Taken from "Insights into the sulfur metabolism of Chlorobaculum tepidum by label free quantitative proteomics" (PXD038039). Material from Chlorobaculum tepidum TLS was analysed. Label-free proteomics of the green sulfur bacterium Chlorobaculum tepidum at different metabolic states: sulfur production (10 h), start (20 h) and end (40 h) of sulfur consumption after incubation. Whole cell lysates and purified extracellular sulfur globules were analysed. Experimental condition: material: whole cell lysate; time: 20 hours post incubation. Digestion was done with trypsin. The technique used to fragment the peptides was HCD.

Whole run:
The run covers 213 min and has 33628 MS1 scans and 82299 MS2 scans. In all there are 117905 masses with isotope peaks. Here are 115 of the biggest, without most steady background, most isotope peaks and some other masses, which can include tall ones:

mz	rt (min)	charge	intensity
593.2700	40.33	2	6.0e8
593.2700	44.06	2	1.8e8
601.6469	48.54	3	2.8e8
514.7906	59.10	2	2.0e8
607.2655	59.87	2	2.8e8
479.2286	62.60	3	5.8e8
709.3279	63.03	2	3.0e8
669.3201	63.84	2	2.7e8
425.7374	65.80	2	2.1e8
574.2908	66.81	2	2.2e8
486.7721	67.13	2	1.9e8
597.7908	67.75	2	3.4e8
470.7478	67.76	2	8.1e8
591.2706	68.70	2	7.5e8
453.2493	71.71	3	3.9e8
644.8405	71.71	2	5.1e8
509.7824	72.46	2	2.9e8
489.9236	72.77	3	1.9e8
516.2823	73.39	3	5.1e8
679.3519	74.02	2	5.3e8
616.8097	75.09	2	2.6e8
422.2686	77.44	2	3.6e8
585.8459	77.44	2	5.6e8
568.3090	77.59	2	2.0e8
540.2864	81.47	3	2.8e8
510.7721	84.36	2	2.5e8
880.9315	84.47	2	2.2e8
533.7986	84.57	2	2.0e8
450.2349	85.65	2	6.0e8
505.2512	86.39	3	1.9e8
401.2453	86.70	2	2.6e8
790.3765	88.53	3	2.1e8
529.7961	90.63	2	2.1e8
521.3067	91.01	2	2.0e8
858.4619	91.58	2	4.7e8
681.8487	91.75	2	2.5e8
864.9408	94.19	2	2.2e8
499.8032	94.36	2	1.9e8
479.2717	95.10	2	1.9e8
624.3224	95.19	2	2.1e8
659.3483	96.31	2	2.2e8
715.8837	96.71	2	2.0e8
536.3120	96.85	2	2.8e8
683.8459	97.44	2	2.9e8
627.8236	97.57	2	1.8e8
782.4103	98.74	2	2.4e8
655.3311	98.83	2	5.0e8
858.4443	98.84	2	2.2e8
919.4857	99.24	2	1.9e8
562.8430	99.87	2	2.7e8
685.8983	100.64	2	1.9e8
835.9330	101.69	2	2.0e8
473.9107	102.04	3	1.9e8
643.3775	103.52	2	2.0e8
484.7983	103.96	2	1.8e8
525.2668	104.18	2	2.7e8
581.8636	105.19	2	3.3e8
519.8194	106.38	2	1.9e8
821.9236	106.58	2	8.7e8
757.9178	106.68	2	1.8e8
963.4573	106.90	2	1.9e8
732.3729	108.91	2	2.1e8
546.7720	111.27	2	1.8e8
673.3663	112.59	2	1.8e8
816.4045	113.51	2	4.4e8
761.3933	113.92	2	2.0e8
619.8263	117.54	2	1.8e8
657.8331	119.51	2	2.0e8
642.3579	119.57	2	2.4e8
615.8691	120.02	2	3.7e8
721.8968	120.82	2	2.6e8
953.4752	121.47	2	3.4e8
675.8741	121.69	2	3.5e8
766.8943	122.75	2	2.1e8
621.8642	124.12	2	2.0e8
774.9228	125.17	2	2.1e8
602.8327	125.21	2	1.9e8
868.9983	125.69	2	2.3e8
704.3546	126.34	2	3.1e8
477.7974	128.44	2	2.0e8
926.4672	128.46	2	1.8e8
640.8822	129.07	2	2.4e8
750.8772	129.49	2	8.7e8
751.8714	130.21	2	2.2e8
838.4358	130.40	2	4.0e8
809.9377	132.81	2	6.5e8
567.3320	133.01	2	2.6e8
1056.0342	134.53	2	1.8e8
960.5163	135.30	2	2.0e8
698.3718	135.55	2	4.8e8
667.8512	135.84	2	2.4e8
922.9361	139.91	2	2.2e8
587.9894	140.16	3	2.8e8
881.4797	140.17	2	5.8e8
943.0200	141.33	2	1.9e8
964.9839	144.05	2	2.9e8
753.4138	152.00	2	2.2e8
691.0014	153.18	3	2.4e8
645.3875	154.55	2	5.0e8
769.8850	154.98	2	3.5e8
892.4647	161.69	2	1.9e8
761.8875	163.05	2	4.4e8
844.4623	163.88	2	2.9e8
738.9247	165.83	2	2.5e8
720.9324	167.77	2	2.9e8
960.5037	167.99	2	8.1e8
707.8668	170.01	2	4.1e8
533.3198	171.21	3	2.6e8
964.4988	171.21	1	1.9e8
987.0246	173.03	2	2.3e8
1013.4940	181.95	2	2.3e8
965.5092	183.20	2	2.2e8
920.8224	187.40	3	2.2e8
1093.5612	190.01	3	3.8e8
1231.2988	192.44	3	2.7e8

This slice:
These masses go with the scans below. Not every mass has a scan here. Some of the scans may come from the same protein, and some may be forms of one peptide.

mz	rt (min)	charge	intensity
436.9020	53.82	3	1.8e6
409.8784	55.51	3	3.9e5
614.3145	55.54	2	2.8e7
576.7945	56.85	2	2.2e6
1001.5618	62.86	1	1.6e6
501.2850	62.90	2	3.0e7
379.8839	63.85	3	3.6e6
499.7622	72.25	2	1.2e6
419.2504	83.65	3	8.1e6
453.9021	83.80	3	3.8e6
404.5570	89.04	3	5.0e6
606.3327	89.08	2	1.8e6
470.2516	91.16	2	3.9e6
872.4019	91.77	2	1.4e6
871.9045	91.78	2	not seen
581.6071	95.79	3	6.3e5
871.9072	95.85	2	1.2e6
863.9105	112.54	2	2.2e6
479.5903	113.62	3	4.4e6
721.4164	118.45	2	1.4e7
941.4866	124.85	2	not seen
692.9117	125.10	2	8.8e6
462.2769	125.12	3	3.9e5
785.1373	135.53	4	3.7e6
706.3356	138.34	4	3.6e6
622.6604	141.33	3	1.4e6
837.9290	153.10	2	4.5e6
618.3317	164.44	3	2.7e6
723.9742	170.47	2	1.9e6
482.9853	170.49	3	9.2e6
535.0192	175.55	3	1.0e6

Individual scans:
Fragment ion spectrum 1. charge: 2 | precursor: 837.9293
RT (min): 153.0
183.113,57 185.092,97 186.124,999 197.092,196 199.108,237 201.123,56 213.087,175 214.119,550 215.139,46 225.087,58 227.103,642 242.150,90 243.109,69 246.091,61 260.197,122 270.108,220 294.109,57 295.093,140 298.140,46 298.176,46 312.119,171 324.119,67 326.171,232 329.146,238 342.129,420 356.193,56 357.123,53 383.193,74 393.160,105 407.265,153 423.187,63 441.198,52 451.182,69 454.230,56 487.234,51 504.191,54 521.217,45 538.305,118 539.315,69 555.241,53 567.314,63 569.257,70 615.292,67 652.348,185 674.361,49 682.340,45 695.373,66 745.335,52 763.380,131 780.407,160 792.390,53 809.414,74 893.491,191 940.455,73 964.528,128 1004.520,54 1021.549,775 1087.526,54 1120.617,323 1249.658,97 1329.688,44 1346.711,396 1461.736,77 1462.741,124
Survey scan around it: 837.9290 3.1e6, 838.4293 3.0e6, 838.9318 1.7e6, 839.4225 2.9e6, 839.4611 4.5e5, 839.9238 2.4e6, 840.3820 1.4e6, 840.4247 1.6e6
Assignment: NVDPEVGALQNMFLK
Match confidence: secure
From: Glutamyl-tRNA reductase (hemA, Q93ST4)
Peaks accounted for: y2 (260.20), y3 (407.27), y4 (538.31), y5 (652.35), y6 (780.41), y7 (893.49), y8 (964.53), y9 (1021.55), y10 (1120.62), y11 (1249.66), y12 (1346.71), y13 (1461.74), b2 (214.12), b3 (329.15), b5 (555.24), y6-NH3 (763.38), y9-NH3 (1004.52), y12-NH3 (1329.69), b2-NH3 (197.09), b3-NH3 (312.12), a2 (186.12), internal DP-CO (185.09), internal PE-CO (199.11), internal DP (213.09), internal PE (227.10), internal LQ (242.15), internal QN (243.11), internal NM (246.09), internal DPE-H2O (324.12), internal PEV (326.17), internal DPE (342.13), internal LQN (356.19), internal PEVG (383.19), internal NMF (393.16), internal VDPE (441.20), internal PEVGA (454.23), internal LQNM (487.23), internal QNMF (521.22), internal PEVGAL (567.31), y13 isotope (1462.74)

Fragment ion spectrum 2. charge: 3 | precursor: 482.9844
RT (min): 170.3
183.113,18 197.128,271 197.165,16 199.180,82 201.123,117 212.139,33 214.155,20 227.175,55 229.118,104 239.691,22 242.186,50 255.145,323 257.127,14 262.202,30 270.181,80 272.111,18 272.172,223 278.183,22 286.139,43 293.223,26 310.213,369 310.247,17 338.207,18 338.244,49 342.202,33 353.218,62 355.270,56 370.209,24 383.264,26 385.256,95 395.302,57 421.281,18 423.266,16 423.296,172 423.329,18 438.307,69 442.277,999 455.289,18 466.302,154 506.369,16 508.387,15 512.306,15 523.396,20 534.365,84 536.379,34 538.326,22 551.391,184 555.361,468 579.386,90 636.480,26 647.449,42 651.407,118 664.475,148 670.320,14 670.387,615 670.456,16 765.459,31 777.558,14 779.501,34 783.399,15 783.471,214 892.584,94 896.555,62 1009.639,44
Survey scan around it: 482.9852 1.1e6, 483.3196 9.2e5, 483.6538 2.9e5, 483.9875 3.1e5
Assignment: LKPVIILDLGLPR
Match confidence: secure
From: Glutamyl-tRNA reductase (hemA, Q93ST4)
Peaks accounted for: y2 (272.17), y3 (385.26), y4 (442.28), y5 (555.36), y5 2+ (278.18), y6 (670.39), y7 (783.47), y8 (896.56), y9 (1009.64), b2 (242.19), b4 (438.31), b5 (551.39), b6 (664.48), b7 (777.56), b8 (892.58), y2-NH3 (255.15), y7-H2O (765.46), b4-NH3 (421.28), b5-NH3 (534.37), b6-NH3 (647.45), b11-H2O 2+ (579.39), a5 (523.40), a6 (636.48), internal PV (197.13), internal II-CO (199.18), internal LD-CO (201.12), internal II (227.18), internal LD (229.12), internal DLG (286.14), internal PVI (310.21), internal ILD (342.20), internal PVII (423.30), internal IILD (455.29), internal PVIIL (536.38), internal PVIILD (651.41)

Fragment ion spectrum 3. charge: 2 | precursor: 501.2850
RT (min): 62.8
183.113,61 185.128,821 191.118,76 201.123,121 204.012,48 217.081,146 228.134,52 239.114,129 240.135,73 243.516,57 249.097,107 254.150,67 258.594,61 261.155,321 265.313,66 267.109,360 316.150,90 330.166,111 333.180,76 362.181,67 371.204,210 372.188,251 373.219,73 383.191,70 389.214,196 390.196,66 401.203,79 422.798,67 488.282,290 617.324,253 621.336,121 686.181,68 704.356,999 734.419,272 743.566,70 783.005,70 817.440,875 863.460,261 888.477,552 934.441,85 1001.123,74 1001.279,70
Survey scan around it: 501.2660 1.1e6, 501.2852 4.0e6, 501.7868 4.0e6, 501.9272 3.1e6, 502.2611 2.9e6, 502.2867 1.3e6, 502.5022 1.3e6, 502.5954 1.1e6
Assignment: IALSEVQNK
Match confidence: secure
From: Glutamyl-tRNA reductase (hemA, Q93ST4)
Peaks accounted for: y2 (261.16), y3 (389.21), y4 (488.28), y5 (617.32), y6 (704.36), y7 (817.44), y8 (888.48), b2 (185.13), y3-H2O (371.20), y3-NH3 (372.19), internal LS-H2O (183.11), internal LS (201.12), internal SE (217.08), internal VQ (228.13), internal SEV (316.15), internal LSE (330.17), internal ALSE (401.20)

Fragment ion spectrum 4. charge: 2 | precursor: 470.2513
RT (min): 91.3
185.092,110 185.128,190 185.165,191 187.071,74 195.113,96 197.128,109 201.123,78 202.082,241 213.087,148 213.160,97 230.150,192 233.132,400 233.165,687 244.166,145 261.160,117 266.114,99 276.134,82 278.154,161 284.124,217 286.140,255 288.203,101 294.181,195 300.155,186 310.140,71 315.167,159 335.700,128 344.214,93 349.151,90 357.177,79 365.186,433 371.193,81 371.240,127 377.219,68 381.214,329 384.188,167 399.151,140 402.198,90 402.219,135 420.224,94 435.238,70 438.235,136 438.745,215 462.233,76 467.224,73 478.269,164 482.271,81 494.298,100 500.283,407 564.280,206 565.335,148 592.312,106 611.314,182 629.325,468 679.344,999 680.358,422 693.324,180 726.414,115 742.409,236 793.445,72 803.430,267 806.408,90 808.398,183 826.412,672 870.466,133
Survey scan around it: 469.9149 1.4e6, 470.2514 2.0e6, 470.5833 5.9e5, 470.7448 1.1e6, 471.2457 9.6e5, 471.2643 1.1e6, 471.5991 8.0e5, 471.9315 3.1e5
Assignment: IFSNLSMK
Match confidence: secure
From: Glutamyl-tRNA reductase (hemA, Q93ST4)
Peaks accounted for: y2 (278.15), y3 (365.19), y4 (478.27), y5 (592.31), y6 (679.34), y7 (826.41), b2 (261.16), b4 (462.23), y7-H2O (808.40), a2 (233.17), internal SNL (315.17), internal FSN (349.15), internal SNLS (402.20)
Likely also present: M[Oxidation]IDAISFK (2+, m/z 470.74): y2 (294.18), y3 (381.21), y4 (494.30), y5 (565.34), y6 (680.36), y7 (793.45)

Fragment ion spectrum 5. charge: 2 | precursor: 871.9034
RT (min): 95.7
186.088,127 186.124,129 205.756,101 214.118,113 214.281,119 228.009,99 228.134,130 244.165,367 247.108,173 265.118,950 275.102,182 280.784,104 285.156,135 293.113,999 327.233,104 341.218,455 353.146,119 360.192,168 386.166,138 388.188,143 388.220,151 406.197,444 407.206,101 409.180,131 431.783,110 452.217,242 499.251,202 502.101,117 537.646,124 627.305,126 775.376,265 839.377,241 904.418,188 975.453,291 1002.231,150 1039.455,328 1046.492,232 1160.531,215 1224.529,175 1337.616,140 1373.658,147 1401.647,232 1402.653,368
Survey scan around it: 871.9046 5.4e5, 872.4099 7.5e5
Assignment: EYILNAAEMQQSM[Oxidation]AK
Match confidence: probable
From: Glutamyl-tRNA reductase (hemA, Q93ST4)
Peaks accounted for: y4 (452.22), y7 (839.38), y9 (1039.46), y11 (1224.53), y12 (1337.62), b2 (293.11), b3 (406.20), y4-CH4SO (388.22), y7-CH4SO (775.38), y8-CH4SO (904.42), y9-CH4SO (975.45), y10-CH4SO (1046.49), y11-CH4SO (1160.53), b2-H2O (275.10), b3-H2O (388.19), a2 (265.12), internal NA (186.09), internal LN (228.13), internal ILN (341.22), internal NAAE (386.17)

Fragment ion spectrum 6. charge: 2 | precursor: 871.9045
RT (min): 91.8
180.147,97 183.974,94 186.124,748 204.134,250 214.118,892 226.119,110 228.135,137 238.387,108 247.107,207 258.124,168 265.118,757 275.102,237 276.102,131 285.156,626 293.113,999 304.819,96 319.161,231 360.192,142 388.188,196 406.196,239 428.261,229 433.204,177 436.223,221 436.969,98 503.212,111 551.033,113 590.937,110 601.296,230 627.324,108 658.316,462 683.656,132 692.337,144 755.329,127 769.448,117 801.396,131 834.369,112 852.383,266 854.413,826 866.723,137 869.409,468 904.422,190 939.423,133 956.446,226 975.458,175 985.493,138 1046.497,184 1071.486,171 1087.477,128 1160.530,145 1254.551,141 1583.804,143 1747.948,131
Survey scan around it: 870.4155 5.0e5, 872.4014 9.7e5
Assignment: EYILNAAEM[Oxidation]QQSMAK
Match confidence: probable
From: Glutamyl-tRNA reductase (hemA, Q93ST4)
Peaks accounted for: y4 (436.22), y6 (692.34), b2 (293.11), b3 (406.20), y8-CH4SO (904.42), y9-CH4SO (975.46), y10-CH4SO (1046.50), y11-CH4SO (1160.53), b2-H2O (275.10), b3-H2O (388.19), a2 (265.12)

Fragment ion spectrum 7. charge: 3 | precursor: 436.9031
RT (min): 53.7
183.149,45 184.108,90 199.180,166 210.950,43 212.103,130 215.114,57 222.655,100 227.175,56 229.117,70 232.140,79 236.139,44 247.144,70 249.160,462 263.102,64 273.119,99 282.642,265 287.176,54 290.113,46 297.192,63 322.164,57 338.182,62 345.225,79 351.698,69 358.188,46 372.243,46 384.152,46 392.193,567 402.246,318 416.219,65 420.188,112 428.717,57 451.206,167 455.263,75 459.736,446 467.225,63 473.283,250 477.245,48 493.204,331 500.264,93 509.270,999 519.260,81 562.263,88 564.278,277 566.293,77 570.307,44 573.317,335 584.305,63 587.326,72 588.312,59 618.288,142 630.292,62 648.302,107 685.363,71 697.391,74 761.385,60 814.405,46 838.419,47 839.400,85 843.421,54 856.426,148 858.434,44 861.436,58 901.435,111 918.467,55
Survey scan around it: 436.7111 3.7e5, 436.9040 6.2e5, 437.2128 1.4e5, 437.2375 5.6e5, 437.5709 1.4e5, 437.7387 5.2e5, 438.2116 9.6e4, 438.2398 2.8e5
Assignment: YKVSEEELRR
Match confidence: secure
From: Glutamyl-tRNA reductase (hemA, Q93ST4)
Peaks accounted for: y3 2+ (222.66), y4 2+ (287.18), y5 2+ (351.70), y6 2+ (416.22), y7 (918.47), y7 2+ (459.74), y8 2+ (509.27), y9 2+ (573.32), y5-NH3 (685.36), y6-NH3 (814.41), y7-NH3 (901.44), y8-H2O 2+ (500.26)

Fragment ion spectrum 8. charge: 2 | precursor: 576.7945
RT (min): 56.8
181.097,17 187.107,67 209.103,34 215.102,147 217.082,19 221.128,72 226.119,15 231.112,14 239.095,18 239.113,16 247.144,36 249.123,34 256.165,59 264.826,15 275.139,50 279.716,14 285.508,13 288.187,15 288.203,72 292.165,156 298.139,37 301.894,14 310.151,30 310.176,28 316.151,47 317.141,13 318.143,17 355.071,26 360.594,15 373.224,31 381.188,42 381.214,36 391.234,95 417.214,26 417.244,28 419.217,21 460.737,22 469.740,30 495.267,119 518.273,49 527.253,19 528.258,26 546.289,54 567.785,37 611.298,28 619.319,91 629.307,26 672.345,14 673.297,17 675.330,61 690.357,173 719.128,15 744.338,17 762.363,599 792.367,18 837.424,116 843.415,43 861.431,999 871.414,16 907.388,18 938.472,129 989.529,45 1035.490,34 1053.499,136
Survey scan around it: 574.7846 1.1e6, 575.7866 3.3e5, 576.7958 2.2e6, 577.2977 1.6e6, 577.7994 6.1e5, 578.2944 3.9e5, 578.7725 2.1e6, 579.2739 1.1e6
Assignment: YKVSEEELR
Match confidence: probable
From: Glutamyl-tRNA reductase (hemA, Q93ST4)
Peaks accounted for: y2 (288.20), y3 (417.24), y4 (546.29), y5 (675.33), y6 (762.36), y7 (861.43), y8 (989.53), y8 2+ (495.27), b2 (292.17), b3 (391.23), y7-H2O (843.42), b2-NH3 (275.14), b3-H2O (373.22), internal VS (187.11), internal SE (217.08), internal VSE-H2O (298.14), internal VSE (316.15)

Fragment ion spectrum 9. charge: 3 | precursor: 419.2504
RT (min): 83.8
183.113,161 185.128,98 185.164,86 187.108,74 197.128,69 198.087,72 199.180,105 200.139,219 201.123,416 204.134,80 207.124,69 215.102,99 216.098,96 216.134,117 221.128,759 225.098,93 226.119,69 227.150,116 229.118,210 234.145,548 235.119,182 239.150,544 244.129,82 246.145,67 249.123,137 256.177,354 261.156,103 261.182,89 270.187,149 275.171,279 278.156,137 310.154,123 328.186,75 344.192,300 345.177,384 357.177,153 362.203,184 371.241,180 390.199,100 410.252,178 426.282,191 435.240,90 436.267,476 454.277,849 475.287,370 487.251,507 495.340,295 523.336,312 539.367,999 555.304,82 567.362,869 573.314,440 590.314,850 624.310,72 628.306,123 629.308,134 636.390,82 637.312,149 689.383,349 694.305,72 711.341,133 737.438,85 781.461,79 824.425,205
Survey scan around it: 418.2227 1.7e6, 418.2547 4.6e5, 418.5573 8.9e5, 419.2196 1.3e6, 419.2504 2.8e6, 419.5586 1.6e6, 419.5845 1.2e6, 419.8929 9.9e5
Assignment: VRPTIVDLQSK
Match confidence: secure
From: Glutamyl-tRNA reductase (hemA, Q93ST4)
Peaks accounted for: y2 (234.15), y3 (362.20), y4 (475.29), y5 (590.31), y6 (689.38), b2 (256.18), b4 (454.28), b5 (567.36), b7 (781.46), y2-H2O (216.13), y3-H2O (344.19), y3-NH3 (345.18), b2-NH3 (239.15), b4-H2O (436.27), a4 (426.28), a5 (539.37), internal VD-CO (187.11), internal QS-H2O (198.09), internal DL-CO (201.12), internal VD (215.10), internal QS (216.10), internal DL (229.12), internal IVD (328.19), internal DLQ (357.18)
Likely also present: TFAIISHPDAGK (3+, m/z 419.56): y2 (204.13), b2 (249.12), y3 (275.17), y4 (390.20), y5 (487.25), y6 (624.31), y7 (711.34), y8 (824.43)

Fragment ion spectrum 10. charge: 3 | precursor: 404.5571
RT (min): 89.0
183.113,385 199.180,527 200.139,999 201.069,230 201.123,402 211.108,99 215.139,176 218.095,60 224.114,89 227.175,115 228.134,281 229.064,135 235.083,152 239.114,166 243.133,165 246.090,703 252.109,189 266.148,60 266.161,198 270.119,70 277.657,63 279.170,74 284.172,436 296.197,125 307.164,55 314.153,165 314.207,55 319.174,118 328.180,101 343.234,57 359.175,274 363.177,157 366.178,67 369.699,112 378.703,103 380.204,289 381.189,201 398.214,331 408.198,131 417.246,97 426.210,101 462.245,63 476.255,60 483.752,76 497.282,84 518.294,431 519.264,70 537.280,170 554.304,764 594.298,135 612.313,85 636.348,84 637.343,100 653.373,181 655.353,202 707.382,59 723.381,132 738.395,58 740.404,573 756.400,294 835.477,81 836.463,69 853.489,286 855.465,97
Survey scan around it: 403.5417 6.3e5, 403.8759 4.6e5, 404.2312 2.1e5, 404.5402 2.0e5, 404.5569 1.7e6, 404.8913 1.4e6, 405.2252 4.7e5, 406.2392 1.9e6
Assignment: MNIISVGVNHK
Match confidence: secure
From: Glutamyl-tRNA reductase (hemA, Q93ST4)
Peaks accounted for: y2 (284.17), y3 (398.21), y4 (497.28), y5 (554.30), y5 2+ (277.66), y6 (653.37), y7 (740.40), y8 (853.49), b2 (246.09), b3 (359.18), y2-H2O (266.16), y3-H2O (380.20), y3-NH3 (381.19), y5-NH3 (537.28), y6-NH3 (636.35), y7-NH3 (723.38), y8-H2O (835.48), y8-NH3 (836.46), b2-NH3 (229.06), a2 (218.10), internal IIS-H2O (296.20), internal IIS (314.21), internal GVNH (408.20)

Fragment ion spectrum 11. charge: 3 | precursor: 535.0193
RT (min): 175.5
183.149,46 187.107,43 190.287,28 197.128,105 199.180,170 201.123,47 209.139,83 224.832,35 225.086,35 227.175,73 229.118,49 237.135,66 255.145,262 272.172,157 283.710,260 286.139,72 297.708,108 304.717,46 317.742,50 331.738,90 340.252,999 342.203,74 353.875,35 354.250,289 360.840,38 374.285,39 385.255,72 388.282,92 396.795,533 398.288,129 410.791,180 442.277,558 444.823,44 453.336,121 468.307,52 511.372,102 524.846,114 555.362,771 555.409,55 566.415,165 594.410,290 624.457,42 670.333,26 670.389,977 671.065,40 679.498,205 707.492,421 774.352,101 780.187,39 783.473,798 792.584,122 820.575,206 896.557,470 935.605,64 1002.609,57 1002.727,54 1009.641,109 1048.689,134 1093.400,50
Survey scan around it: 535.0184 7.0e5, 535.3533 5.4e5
Relative to scan 2, this peptide measures about 156.10 Da heavier. Recurring here: scan 2's y2, y3, y4, y5, y6, y7, y8 and y9. Shifted by that mass: that scan's b2 to 398.29 (b3 here), b4 to 594.41 (b5 here), b5 to 707.49 (b6 here), b6 to 820.58 (b7 here), b8 to 1048.69 (b9 here).
Assignment: RLKPVIILDLGLPR
Match confidence: secure
From: Glutamyl-tRNA reductase (hemA, Q93ST4)
Peaks accounted for: y2 (272.17), y3 (385.26), y4 (442.28), y5 (555.36), y6 (670.39), y7 (783.47), y8 (896.56), y9 (1009.64), b3 (398.29), b5 (594.41), b5 2+ (297.71), b6 (707.49), b6 2+ (354.25), b7 (820.58), b7 2+ (410.79), b9 (1048.69), b9 2+ (524.85), y2-NH3 (255.15), a5 (566.42), a6 (679.50), a7 (792.58), internal PV (197.13), internal II-CO (199.18), internal LD-CO (201.12), internal II (227.18), internal LD (229.12), internal DLG (286.14), internal ILD (342.20)

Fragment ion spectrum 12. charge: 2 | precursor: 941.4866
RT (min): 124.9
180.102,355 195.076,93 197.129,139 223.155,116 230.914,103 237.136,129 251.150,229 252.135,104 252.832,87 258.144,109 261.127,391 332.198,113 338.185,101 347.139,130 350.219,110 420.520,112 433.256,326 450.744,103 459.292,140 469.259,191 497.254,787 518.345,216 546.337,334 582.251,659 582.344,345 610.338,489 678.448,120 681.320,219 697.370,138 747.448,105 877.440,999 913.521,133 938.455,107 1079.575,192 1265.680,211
Assignment: LM[Oxidation]EGAVSVSYAAVELAQK
Match confidence: uncertain
From: Glutamyl-tRNA reductase (hemA, Q93ST4), if the peptide is right
Peaks accounted for: y4 (459.29), y10 (1079.58), y12 (1265.68), b2 (261.13), y2-NH3 (258.14), b2-CH4SO (197.13)

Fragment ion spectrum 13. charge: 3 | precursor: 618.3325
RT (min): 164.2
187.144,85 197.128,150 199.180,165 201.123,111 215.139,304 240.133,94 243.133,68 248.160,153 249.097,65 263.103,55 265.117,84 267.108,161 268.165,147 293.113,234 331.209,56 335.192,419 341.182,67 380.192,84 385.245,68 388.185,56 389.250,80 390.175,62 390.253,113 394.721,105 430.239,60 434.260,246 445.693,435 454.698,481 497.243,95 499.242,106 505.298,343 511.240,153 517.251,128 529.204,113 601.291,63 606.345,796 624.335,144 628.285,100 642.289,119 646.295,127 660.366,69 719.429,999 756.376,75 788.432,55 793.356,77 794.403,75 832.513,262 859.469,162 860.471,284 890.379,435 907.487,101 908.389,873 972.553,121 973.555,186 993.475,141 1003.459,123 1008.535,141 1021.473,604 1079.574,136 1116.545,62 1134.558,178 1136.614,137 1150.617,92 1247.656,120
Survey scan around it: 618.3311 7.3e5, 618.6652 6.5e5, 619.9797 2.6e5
Assignment: EHLHEFDIIITAVSTK
Match confidence: secure
From: Glutamyl-tRNA reductase (hemA, Q93ST4)
Peaks accounted for: y2 (248.16), y3 (335.19), y4 (434.26), y5 (505.30), y6 (606.35), y7 (719.43), y8 (832.51), b2 (267.11), b3 (380.19), b4 (517.25), b5 (646.30), b6 (793.36), b7 (908.39), b7 2+ (454.70), b8 (1021.47), b8 2+ (511.24), b9 (1134.56), b2-H2O (249.10), b4-H2O (499.24), b5-H2O (628.29), b7-H2O (890.38), b7-H2O 2+ (445.69), b8-H2O (1003.46), b9-H2O (1116.55), a8 (993.48), internal IT-CO (187.14), internal IT-H2O (197.13), internal IT (215.14), internal FD (263.10), internal ITAV (385.25), internal HEFD (529.20)

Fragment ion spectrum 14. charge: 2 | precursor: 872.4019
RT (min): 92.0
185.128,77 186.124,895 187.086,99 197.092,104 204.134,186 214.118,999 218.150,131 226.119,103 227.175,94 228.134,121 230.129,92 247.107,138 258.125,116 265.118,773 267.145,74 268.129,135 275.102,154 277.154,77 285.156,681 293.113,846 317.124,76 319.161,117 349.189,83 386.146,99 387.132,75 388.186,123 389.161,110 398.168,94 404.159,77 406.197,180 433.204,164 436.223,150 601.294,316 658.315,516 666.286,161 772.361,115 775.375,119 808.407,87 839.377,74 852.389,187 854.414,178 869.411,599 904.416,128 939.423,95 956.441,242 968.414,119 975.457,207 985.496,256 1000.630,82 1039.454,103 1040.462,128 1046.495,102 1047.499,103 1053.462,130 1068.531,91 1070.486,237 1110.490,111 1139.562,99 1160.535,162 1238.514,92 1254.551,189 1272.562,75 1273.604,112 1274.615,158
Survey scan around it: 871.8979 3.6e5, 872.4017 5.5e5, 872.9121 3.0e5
Against scan 6, the neutral mass is about 0.99 Da heavier. The peaks in common include scan 6's b2, b3 and y4.
Assignment: EYILN[Deamidated]AAEM[Oxidation]QQSMAK
Match confidence: probable
From: Glutamyl-tRNA reductase (hemA, Q93ST4)
Peaks accounted for: y2 (218.15), y3 (349.19), y4 (436.22), y7 (839.38), y8 (968.41), y9 (1039.45), y10 (1110.49), b2 (293.11), b3 (406.20), y7-CH4SO (775.38), y8-CH4SO (904.42), y9-CH4SO (975.46), y10-CH4SO (1046.50), b2-H2O (275.10), b3-H2O (388.19), a2 (265.12), internal M[Oxidation]QQ (404.16), y9 isotope (1040.46), y10-CH4SO isotope (1047.50)

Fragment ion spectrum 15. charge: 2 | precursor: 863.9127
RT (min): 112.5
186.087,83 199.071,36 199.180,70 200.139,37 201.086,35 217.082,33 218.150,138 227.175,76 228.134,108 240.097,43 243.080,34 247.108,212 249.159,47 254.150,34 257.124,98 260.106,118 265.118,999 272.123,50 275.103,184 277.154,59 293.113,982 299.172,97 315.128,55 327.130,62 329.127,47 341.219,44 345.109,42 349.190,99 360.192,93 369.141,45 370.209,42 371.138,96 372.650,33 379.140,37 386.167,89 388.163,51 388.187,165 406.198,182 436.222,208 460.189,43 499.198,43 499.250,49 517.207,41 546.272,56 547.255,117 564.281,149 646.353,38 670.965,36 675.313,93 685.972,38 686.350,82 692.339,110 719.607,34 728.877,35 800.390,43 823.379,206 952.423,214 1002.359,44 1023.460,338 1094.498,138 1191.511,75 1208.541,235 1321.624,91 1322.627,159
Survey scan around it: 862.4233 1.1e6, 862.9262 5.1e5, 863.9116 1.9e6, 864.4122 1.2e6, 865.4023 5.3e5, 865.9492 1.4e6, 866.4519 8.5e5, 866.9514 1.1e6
Against scan 5, this peptide measures about 15.98 Da lighter. Recurring here: that scan's b2 and b3. Shifted by that mass: scan 5's y7 to 823.38, y9 to 1023.46, y11 to 1208.54, y12 to 1321.62.
Assignment: EYILNAAEMQQSMAK
Match confidence: secure
From: Glutamyl-tRNA reductase (hemA, Q93ST4)
Peaks accounted for: y2 (218.15), y3 (349.19), y4 (436.22), y5 (564.28), y6 (692.34), y7 (823.38), y8 (952.42), y9 (1023.46), y10 (1094.50), y11 (1208.54), y12 (1321.62), b2 (293.11), b3 (406.20), y2-H2O (200.14), y5-H2O (546.27), y5-NH3 (547.26), y6-NH3 (675.31), y11-NH3 (1191.51), b2-H2O (275.10), b3-H2O (388.19), b6-H2O (686.35), a2 (265.12), internal NA (186.09), internal IL-CO (199.18), internal AE (201.09), internal IL (227.18), internal LN (228.13), internal YI-CO (249.16), internal QQ (257.12), internal MQ (260.11), internal AAE (272.12), internal YI (277.15), internal LNA (299.17), internal ILN (341.22), internal LNAA (370.21), internal NAAE (386.17), internal MQQ (388.16), internal AEMQ (460.19), internal EMQQ (517.21)

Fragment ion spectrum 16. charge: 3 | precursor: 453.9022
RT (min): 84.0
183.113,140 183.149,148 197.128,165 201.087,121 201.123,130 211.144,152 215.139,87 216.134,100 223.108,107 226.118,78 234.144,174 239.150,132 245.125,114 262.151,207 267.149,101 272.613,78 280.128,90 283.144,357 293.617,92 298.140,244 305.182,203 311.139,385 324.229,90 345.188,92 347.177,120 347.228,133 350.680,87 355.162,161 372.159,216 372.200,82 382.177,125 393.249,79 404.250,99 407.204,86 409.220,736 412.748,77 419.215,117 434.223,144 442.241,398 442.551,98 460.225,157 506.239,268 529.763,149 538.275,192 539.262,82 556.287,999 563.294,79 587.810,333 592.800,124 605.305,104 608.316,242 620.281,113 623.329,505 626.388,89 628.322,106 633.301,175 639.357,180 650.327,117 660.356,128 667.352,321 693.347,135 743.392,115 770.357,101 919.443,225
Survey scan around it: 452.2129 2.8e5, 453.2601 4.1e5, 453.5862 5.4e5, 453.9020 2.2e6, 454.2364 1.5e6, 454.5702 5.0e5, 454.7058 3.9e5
Assignment: NAVRPEHFFSR
Match confidence: secure
From: Glutamyl-tRNA reductase (hemA, Q93ST4)
Peaks accounted for: y2 (262.15), y3 (409.22), y4 (556.29), y5 (693.35), y5 2+ (347.18), y7 (919.44), y7 2+ (460.23), y8 2+ (538.28), y9 2+ (587.81), y10 2+ (623.33), b6 (667.35), y2-NH3 (245.13), y4-NH3 (539.26), y8-NH3 2+ (529.76), b3-H2O (267.15), b6-NH3 (650.33), a6 (639.36), internal FFS (382.18)

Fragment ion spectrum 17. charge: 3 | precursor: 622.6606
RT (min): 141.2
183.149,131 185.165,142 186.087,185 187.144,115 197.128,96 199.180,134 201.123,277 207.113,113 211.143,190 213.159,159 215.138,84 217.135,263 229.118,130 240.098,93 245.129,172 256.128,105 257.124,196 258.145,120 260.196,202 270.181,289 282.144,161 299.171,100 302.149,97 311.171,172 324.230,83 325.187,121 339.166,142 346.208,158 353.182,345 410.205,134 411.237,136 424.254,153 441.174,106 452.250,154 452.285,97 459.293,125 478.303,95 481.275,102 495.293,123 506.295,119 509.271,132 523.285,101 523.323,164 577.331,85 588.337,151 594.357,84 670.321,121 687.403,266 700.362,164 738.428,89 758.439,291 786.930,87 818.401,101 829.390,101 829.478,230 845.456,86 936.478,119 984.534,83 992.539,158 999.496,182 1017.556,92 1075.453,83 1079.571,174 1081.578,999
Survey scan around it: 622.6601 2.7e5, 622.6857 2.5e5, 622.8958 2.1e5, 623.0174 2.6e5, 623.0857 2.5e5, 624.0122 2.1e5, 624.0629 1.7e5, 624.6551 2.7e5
Assignment: LMEGAVSVSYAAVELAQK
Match confidence: secure
From: Glutamyl-tRNA reductase (hemA, Q93ST4)
Peaks accounted for: y3 (346.21), y4 (459.29), y5 (588.34), y6 (687.40), y7 (758.44), y8 (829.48), y9 (992.54), y10 (1079.57), b2 (245.13), y2-NH3 (258.15), b7-H2O (670.32), a2 (217.14)

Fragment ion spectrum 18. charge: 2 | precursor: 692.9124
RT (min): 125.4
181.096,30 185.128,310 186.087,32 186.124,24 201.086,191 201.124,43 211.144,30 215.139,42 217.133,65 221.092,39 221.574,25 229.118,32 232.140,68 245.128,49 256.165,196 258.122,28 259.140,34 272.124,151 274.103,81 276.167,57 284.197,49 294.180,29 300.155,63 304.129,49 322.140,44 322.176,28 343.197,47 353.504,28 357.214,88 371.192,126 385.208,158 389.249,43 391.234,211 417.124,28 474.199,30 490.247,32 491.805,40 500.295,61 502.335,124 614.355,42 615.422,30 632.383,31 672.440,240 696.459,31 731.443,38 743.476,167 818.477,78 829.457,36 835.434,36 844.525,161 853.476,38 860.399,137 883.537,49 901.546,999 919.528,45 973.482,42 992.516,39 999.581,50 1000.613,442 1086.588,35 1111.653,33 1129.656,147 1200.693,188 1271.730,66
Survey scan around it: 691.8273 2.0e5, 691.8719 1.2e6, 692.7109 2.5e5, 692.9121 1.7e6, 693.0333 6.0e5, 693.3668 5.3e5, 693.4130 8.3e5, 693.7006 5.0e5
Assignment: IAAEVGTAGILLTR
Match confidence: secure
From: Glutamyl-tRNA reductase (hemA, Q93ST4)
Peaks accounted for: y2 (276.17), y3 (389.25), y4 (502.34), y5 (615.42), y6 (672.44), y7 (743.48), y8 (844.53), y9 (901.55), y10 (1000.61), y11 (1129.66), y12 (1200.69), y13 (1271.73), b2 (185.13), b3 (256.17), b4 (385.21), y2-NH3 (259.14), y9-H2O (883.54), y10-H2O 2+ (491.81), y11-H2O (1111.65), a4 (357.21), internal AE (201.09), internal EV-CO (201.12), internal LT (215.14), internal EV (229.12), internal AAE (272.12), internal GIL (284.20), internal AEV (300.16), internal TAGI (343.20), internal AAEV (371.19)
Likely also present: KTITGEDDLNATSVQLPFK (3+, m/z 693.03): y2 (294.18), y3 (391.23), y6 (731.44), y7 (818.48), b8 (860.40), y8 (919.53), b9 (973.48)

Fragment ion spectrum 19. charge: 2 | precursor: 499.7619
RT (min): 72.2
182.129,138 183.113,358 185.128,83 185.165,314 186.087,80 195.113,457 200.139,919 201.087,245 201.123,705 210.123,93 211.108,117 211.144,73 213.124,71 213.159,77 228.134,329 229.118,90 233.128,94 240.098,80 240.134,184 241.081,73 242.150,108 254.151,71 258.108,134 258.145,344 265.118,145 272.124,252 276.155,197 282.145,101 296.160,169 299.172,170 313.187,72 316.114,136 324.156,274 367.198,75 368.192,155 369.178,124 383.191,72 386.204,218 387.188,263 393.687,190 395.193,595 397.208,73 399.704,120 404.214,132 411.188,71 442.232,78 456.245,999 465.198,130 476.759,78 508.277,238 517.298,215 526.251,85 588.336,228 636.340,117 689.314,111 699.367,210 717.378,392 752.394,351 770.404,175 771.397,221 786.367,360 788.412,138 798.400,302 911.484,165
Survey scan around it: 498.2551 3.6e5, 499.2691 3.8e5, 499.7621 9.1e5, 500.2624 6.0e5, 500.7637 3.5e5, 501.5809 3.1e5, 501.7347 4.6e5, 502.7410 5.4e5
Assignment: VLPYESYK
Match confidence: probable
From: Glutamyl-tRNA reductase (hemA, Q93ST4)
Peaks accounted for: y3 (397.21), y4 (526.25), y5 (689.31), y6 (786.37), y6 2+ (393.69), b2 (213.16), a2 (185.17)

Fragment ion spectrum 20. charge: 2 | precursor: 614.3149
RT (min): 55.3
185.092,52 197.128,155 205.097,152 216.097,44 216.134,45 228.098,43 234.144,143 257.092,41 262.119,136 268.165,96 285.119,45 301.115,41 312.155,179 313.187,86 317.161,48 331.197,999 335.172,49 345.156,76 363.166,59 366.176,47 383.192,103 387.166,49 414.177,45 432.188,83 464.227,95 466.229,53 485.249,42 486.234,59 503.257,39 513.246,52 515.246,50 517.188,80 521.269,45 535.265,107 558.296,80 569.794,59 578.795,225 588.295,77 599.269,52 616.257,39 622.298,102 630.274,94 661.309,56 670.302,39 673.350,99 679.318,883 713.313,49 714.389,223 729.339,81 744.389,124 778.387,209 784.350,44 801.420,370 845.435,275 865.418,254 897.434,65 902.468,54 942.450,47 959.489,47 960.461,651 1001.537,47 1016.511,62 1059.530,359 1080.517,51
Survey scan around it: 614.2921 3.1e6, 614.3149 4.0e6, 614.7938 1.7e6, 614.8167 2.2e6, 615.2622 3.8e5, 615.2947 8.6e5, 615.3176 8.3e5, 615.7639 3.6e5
Assignment: APVDTADNIPSK
Match confidence: secure
From: Glutamyl-tRNA reductase (hemA, Q93ST4)
Peaks accounted for: y2 (234.14), y3 (331.20), y6 (673.35), y7 (744.39), y8 (845.44), y9 (960.46), y10 (1059.53), y11 2+ (578.80), b3 (268.17), b4 (383.19), b7 (670.30), b8 (784.35), b9 (897.43), y2-H2O (216.13), y3-H2O (313.19), y9-H2O (942.45), y11-H2O 2+ (569.79), b5-H2O (466.23), internal PS (185.09), internal PV (197.13), internal ADN (301.12), internal PVD (312.16), internal PVDTAD (599.27)
Likely also present: FGGTSVGSAAAM[Oxidation]R (2+, m/z 614.29): b2 (205.10), b3 (262.12), b4 (363.17), y4 (464.23), y5 (535.27), y6 (622.30), y7 (679.32), y8 (778.39), y9 (865.42)

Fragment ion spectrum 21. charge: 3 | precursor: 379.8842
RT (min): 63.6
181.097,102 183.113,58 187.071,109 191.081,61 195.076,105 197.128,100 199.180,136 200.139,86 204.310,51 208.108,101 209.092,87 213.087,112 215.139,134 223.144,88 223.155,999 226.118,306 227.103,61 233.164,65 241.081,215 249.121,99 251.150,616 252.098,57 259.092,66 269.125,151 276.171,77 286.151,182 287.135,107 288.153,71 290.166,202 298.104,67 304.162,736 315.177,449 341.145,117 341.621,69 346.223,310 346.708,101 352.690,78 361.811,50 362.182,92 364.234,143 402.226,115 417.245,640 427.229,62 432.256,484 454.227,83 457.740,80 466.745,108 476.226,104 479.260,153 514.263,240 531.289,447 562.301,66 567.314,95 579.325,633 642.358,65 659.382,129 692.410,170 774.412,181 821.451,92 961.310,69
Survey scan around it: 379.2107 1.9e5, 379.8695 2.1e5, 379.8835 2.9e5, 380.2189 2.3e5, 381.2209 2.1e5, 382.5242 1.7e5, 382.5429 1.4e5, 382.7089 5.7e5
Assignment: HIIDKNLER
Match confidence: secure
From: Glutamyl-tRNA reductase (hemA, Q93ST4)
Peaks accounted for: y2 (304.16), y3 (417.25), y4 (531.29), y5 (659.38), y6 (774.41), b2 (251.15), b3 (364.23), b4 (479.26), y2-H2O (286.15), y2-NH3 (287.14), y4-NH3 (514.26), y5-NH3 (642.36), b3-H2O (346.22), b6-NH3 2+ (352.69), a2 (223.16)
Likely also present: EGEELFKER (3+, m/z 379.52): b2 (187.07), y3 (432.26), y4 (579.33), y5 (692.41), y6 (821.45)

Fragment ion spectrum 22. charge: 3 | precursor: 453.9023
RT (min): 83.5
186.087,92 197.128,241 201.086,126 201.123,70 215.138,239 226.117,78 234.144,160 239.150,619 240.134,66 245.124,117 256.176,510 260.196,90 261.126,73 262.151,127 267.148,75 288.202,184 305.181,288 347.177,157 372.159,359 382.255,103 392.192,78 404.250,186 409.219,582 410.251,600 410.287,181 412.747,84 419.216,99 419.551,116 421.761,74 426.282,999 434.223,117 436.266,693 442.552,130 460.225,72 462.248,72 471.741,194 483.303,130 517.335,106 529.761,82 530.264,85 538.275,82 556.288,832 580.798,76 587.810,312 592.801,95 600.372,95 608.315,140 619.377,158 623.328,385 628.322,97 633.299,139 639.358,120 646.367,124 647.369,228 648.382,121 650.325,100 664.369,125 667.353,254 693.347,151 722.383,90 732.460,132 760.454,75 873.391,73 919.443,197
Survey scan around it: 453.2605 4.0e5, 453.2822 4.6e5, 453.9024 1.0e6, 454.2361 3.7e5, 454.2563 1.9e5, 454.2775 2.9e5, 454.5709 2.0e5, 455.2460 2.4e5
Same precursor as scan 16. The peaks in common include scan 16's y4, y5, y5 2+, y7, y7 2+, y8 2+, y9 2+ and y10 2+.
Assignment: NAVRPEHFFSR
Match confidence: secure
From: Glutamyl-tRNA reductase (hemA, Q93ST4)
Peaks accounted for: y2 (262.15), y3 (409.22), y4 (556.29), y5 (693.35), y5 2+ (347.18), y7 (919.44), y7 2+ (460.23), y8 2+ (538.28), y9 2+ (587.81), y10 2+ (623.33), b2 (186.09), b6 (667.35), y2-NH3 (245.12), y3-NH3 (392.19), y8-NH3 2+ (529.76), b3-H2O (267.15), b6-NH3 (650.33), a6 (639.36), y8-NH3 2+ isotope (530.26)

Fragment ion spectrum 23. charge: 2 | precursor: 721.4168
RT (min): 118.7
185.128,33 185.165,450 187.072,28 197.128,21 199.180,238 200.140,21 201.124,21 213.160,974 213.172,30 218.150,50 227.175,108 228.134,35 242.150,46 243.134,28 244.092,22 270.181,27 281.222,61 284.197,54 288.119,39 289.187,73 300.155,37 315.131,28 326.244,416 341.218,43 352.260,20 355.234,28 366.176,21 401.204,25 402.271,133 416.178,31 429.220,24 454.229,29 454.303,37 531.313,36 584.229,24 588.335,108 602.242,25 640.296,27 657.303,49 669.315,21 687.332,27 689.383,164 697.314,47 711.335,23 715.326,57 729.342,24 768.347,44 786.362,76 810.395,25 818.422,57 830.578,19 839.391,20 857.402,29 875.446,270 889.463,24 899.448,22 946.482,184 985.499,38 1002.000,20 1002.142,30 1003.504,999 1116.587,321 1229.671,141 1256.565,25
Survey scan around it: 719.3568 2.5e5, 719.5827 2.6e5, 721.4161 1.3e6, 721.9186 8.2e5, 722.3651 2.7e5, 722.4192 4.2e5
Assignment: VLLIGAGETGELAAK
Match confidence: secure
From: Glutamyl-tRNA reductase (hemA, Q93ST4)
Peaks accounted for: y2 (218.15), y3 (289.19), y4 (402.27), y5 (531.31), y6 (588.34), y7 (689.38), y8 (818.42), y9 (875.45), y10 (946.48), y11 (1003.50), y12 (1116.59), y13 (1229.67), b2 (213.16), b3 (326.24), y2-H2O (200.14), y2-NH3 (201.12), y8-NH3 2+ (401.20), y9-H2O 2+ (429.22), y11-H2O (985.50), a2 (185.17), internal LA (185.13), internal GE (187.07), internal LL-CO (199.18), internal LL (227.18), internal IGA (242.15), internal EL (243.13), internal LIG (284.20), internal GET (288.12), internal GEL (300.16), internal GAGE (315.13), internal LIGA (355.23)

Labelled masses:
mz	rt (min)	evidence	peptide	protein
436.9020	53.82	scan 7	YKVSEEELRR	hemA
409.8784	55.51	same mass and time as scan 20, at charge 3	APVDTADNIPSK	hemA
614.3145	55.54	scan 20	APVDTADNIPSK	hemA
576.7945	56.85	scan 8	YKVSEEELR	hemA
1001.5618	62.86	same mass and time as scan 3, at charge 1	IALSEVQNK	hemA
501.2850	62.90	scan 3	IALSEVQNK	hemA
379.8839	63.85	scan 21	HIIDKNLER	hemA
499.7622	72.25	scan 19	VLPYESYK	hemA
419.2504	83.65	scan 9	VRPTIVDLQSK	hemA
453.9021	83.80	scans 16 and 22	NAVRPEHFFSR	hemA
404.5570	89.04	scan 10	MNIISVGVNHK	hemA
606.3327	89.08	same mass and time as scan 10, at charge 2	MNIISVGVNHK	hemA
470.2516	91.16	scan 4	IFSNLSMK	hemA
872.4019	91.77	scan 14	EYILN[Deamidated]AAEM[Oxidation]QQSMAK	hemA
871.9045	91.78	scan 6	EYILNAAEM[Oxidation]QQSMAK	hemA
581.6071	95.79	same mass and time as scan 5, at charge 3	EYILNAAEMQQSM[Oxidation]AK	hemA
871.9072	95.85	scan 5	EYILNAAEMQQSM[Oxidation]AK	hemA
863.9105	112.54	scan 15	EYILNAAEMQQSMAK	hemA
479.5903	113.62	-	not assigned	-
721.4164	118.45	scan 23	VLLIGAGETGELAAK	hemA
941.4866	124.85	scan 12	LM[Oxidation]EGAVSVSYAAVELAQK (uncertain)	hemA, if the peptide is right
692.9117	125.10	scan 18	IAAEVGTAGILLTR	hemA
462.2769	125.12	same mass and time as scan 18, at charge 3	IAAEVGTAGILLTR	hemA
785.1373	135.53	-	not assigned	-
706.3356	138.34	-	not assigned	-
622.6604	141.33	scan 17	LMEGAVSVSYAAVELAQK	hemA
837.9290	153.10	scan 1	NVDPEVGALQNMFLK	hemA
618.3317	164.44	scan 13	EHLHEFDIIITAVSTK	hemA
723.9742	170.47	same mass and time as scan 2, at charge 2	LKPVIILDLGLPR	hemA
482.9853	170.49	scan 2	LKPVIILDLGLPR	hemA
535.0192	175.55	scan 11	RLKPVIILDLGLPR	hemA

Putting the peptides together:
- Scans 1, 2, 3, 4, 5, 6, 7, 8, 9, 10, 11, 13, 14, 15, 16, 17, 18, 19, 20, 21, 22 and 23: 18 peptides of Glutamyl-tRNA reductase (hemA, Q93ST4). These scans cover residues 1-11, 21-29, 81-91, 127-140, 158-183, 185-199, 231-269, 271-299, 306-314, 342-352, 366-375 and 397-408 of its 426 residues. Scan 12 may belong here too.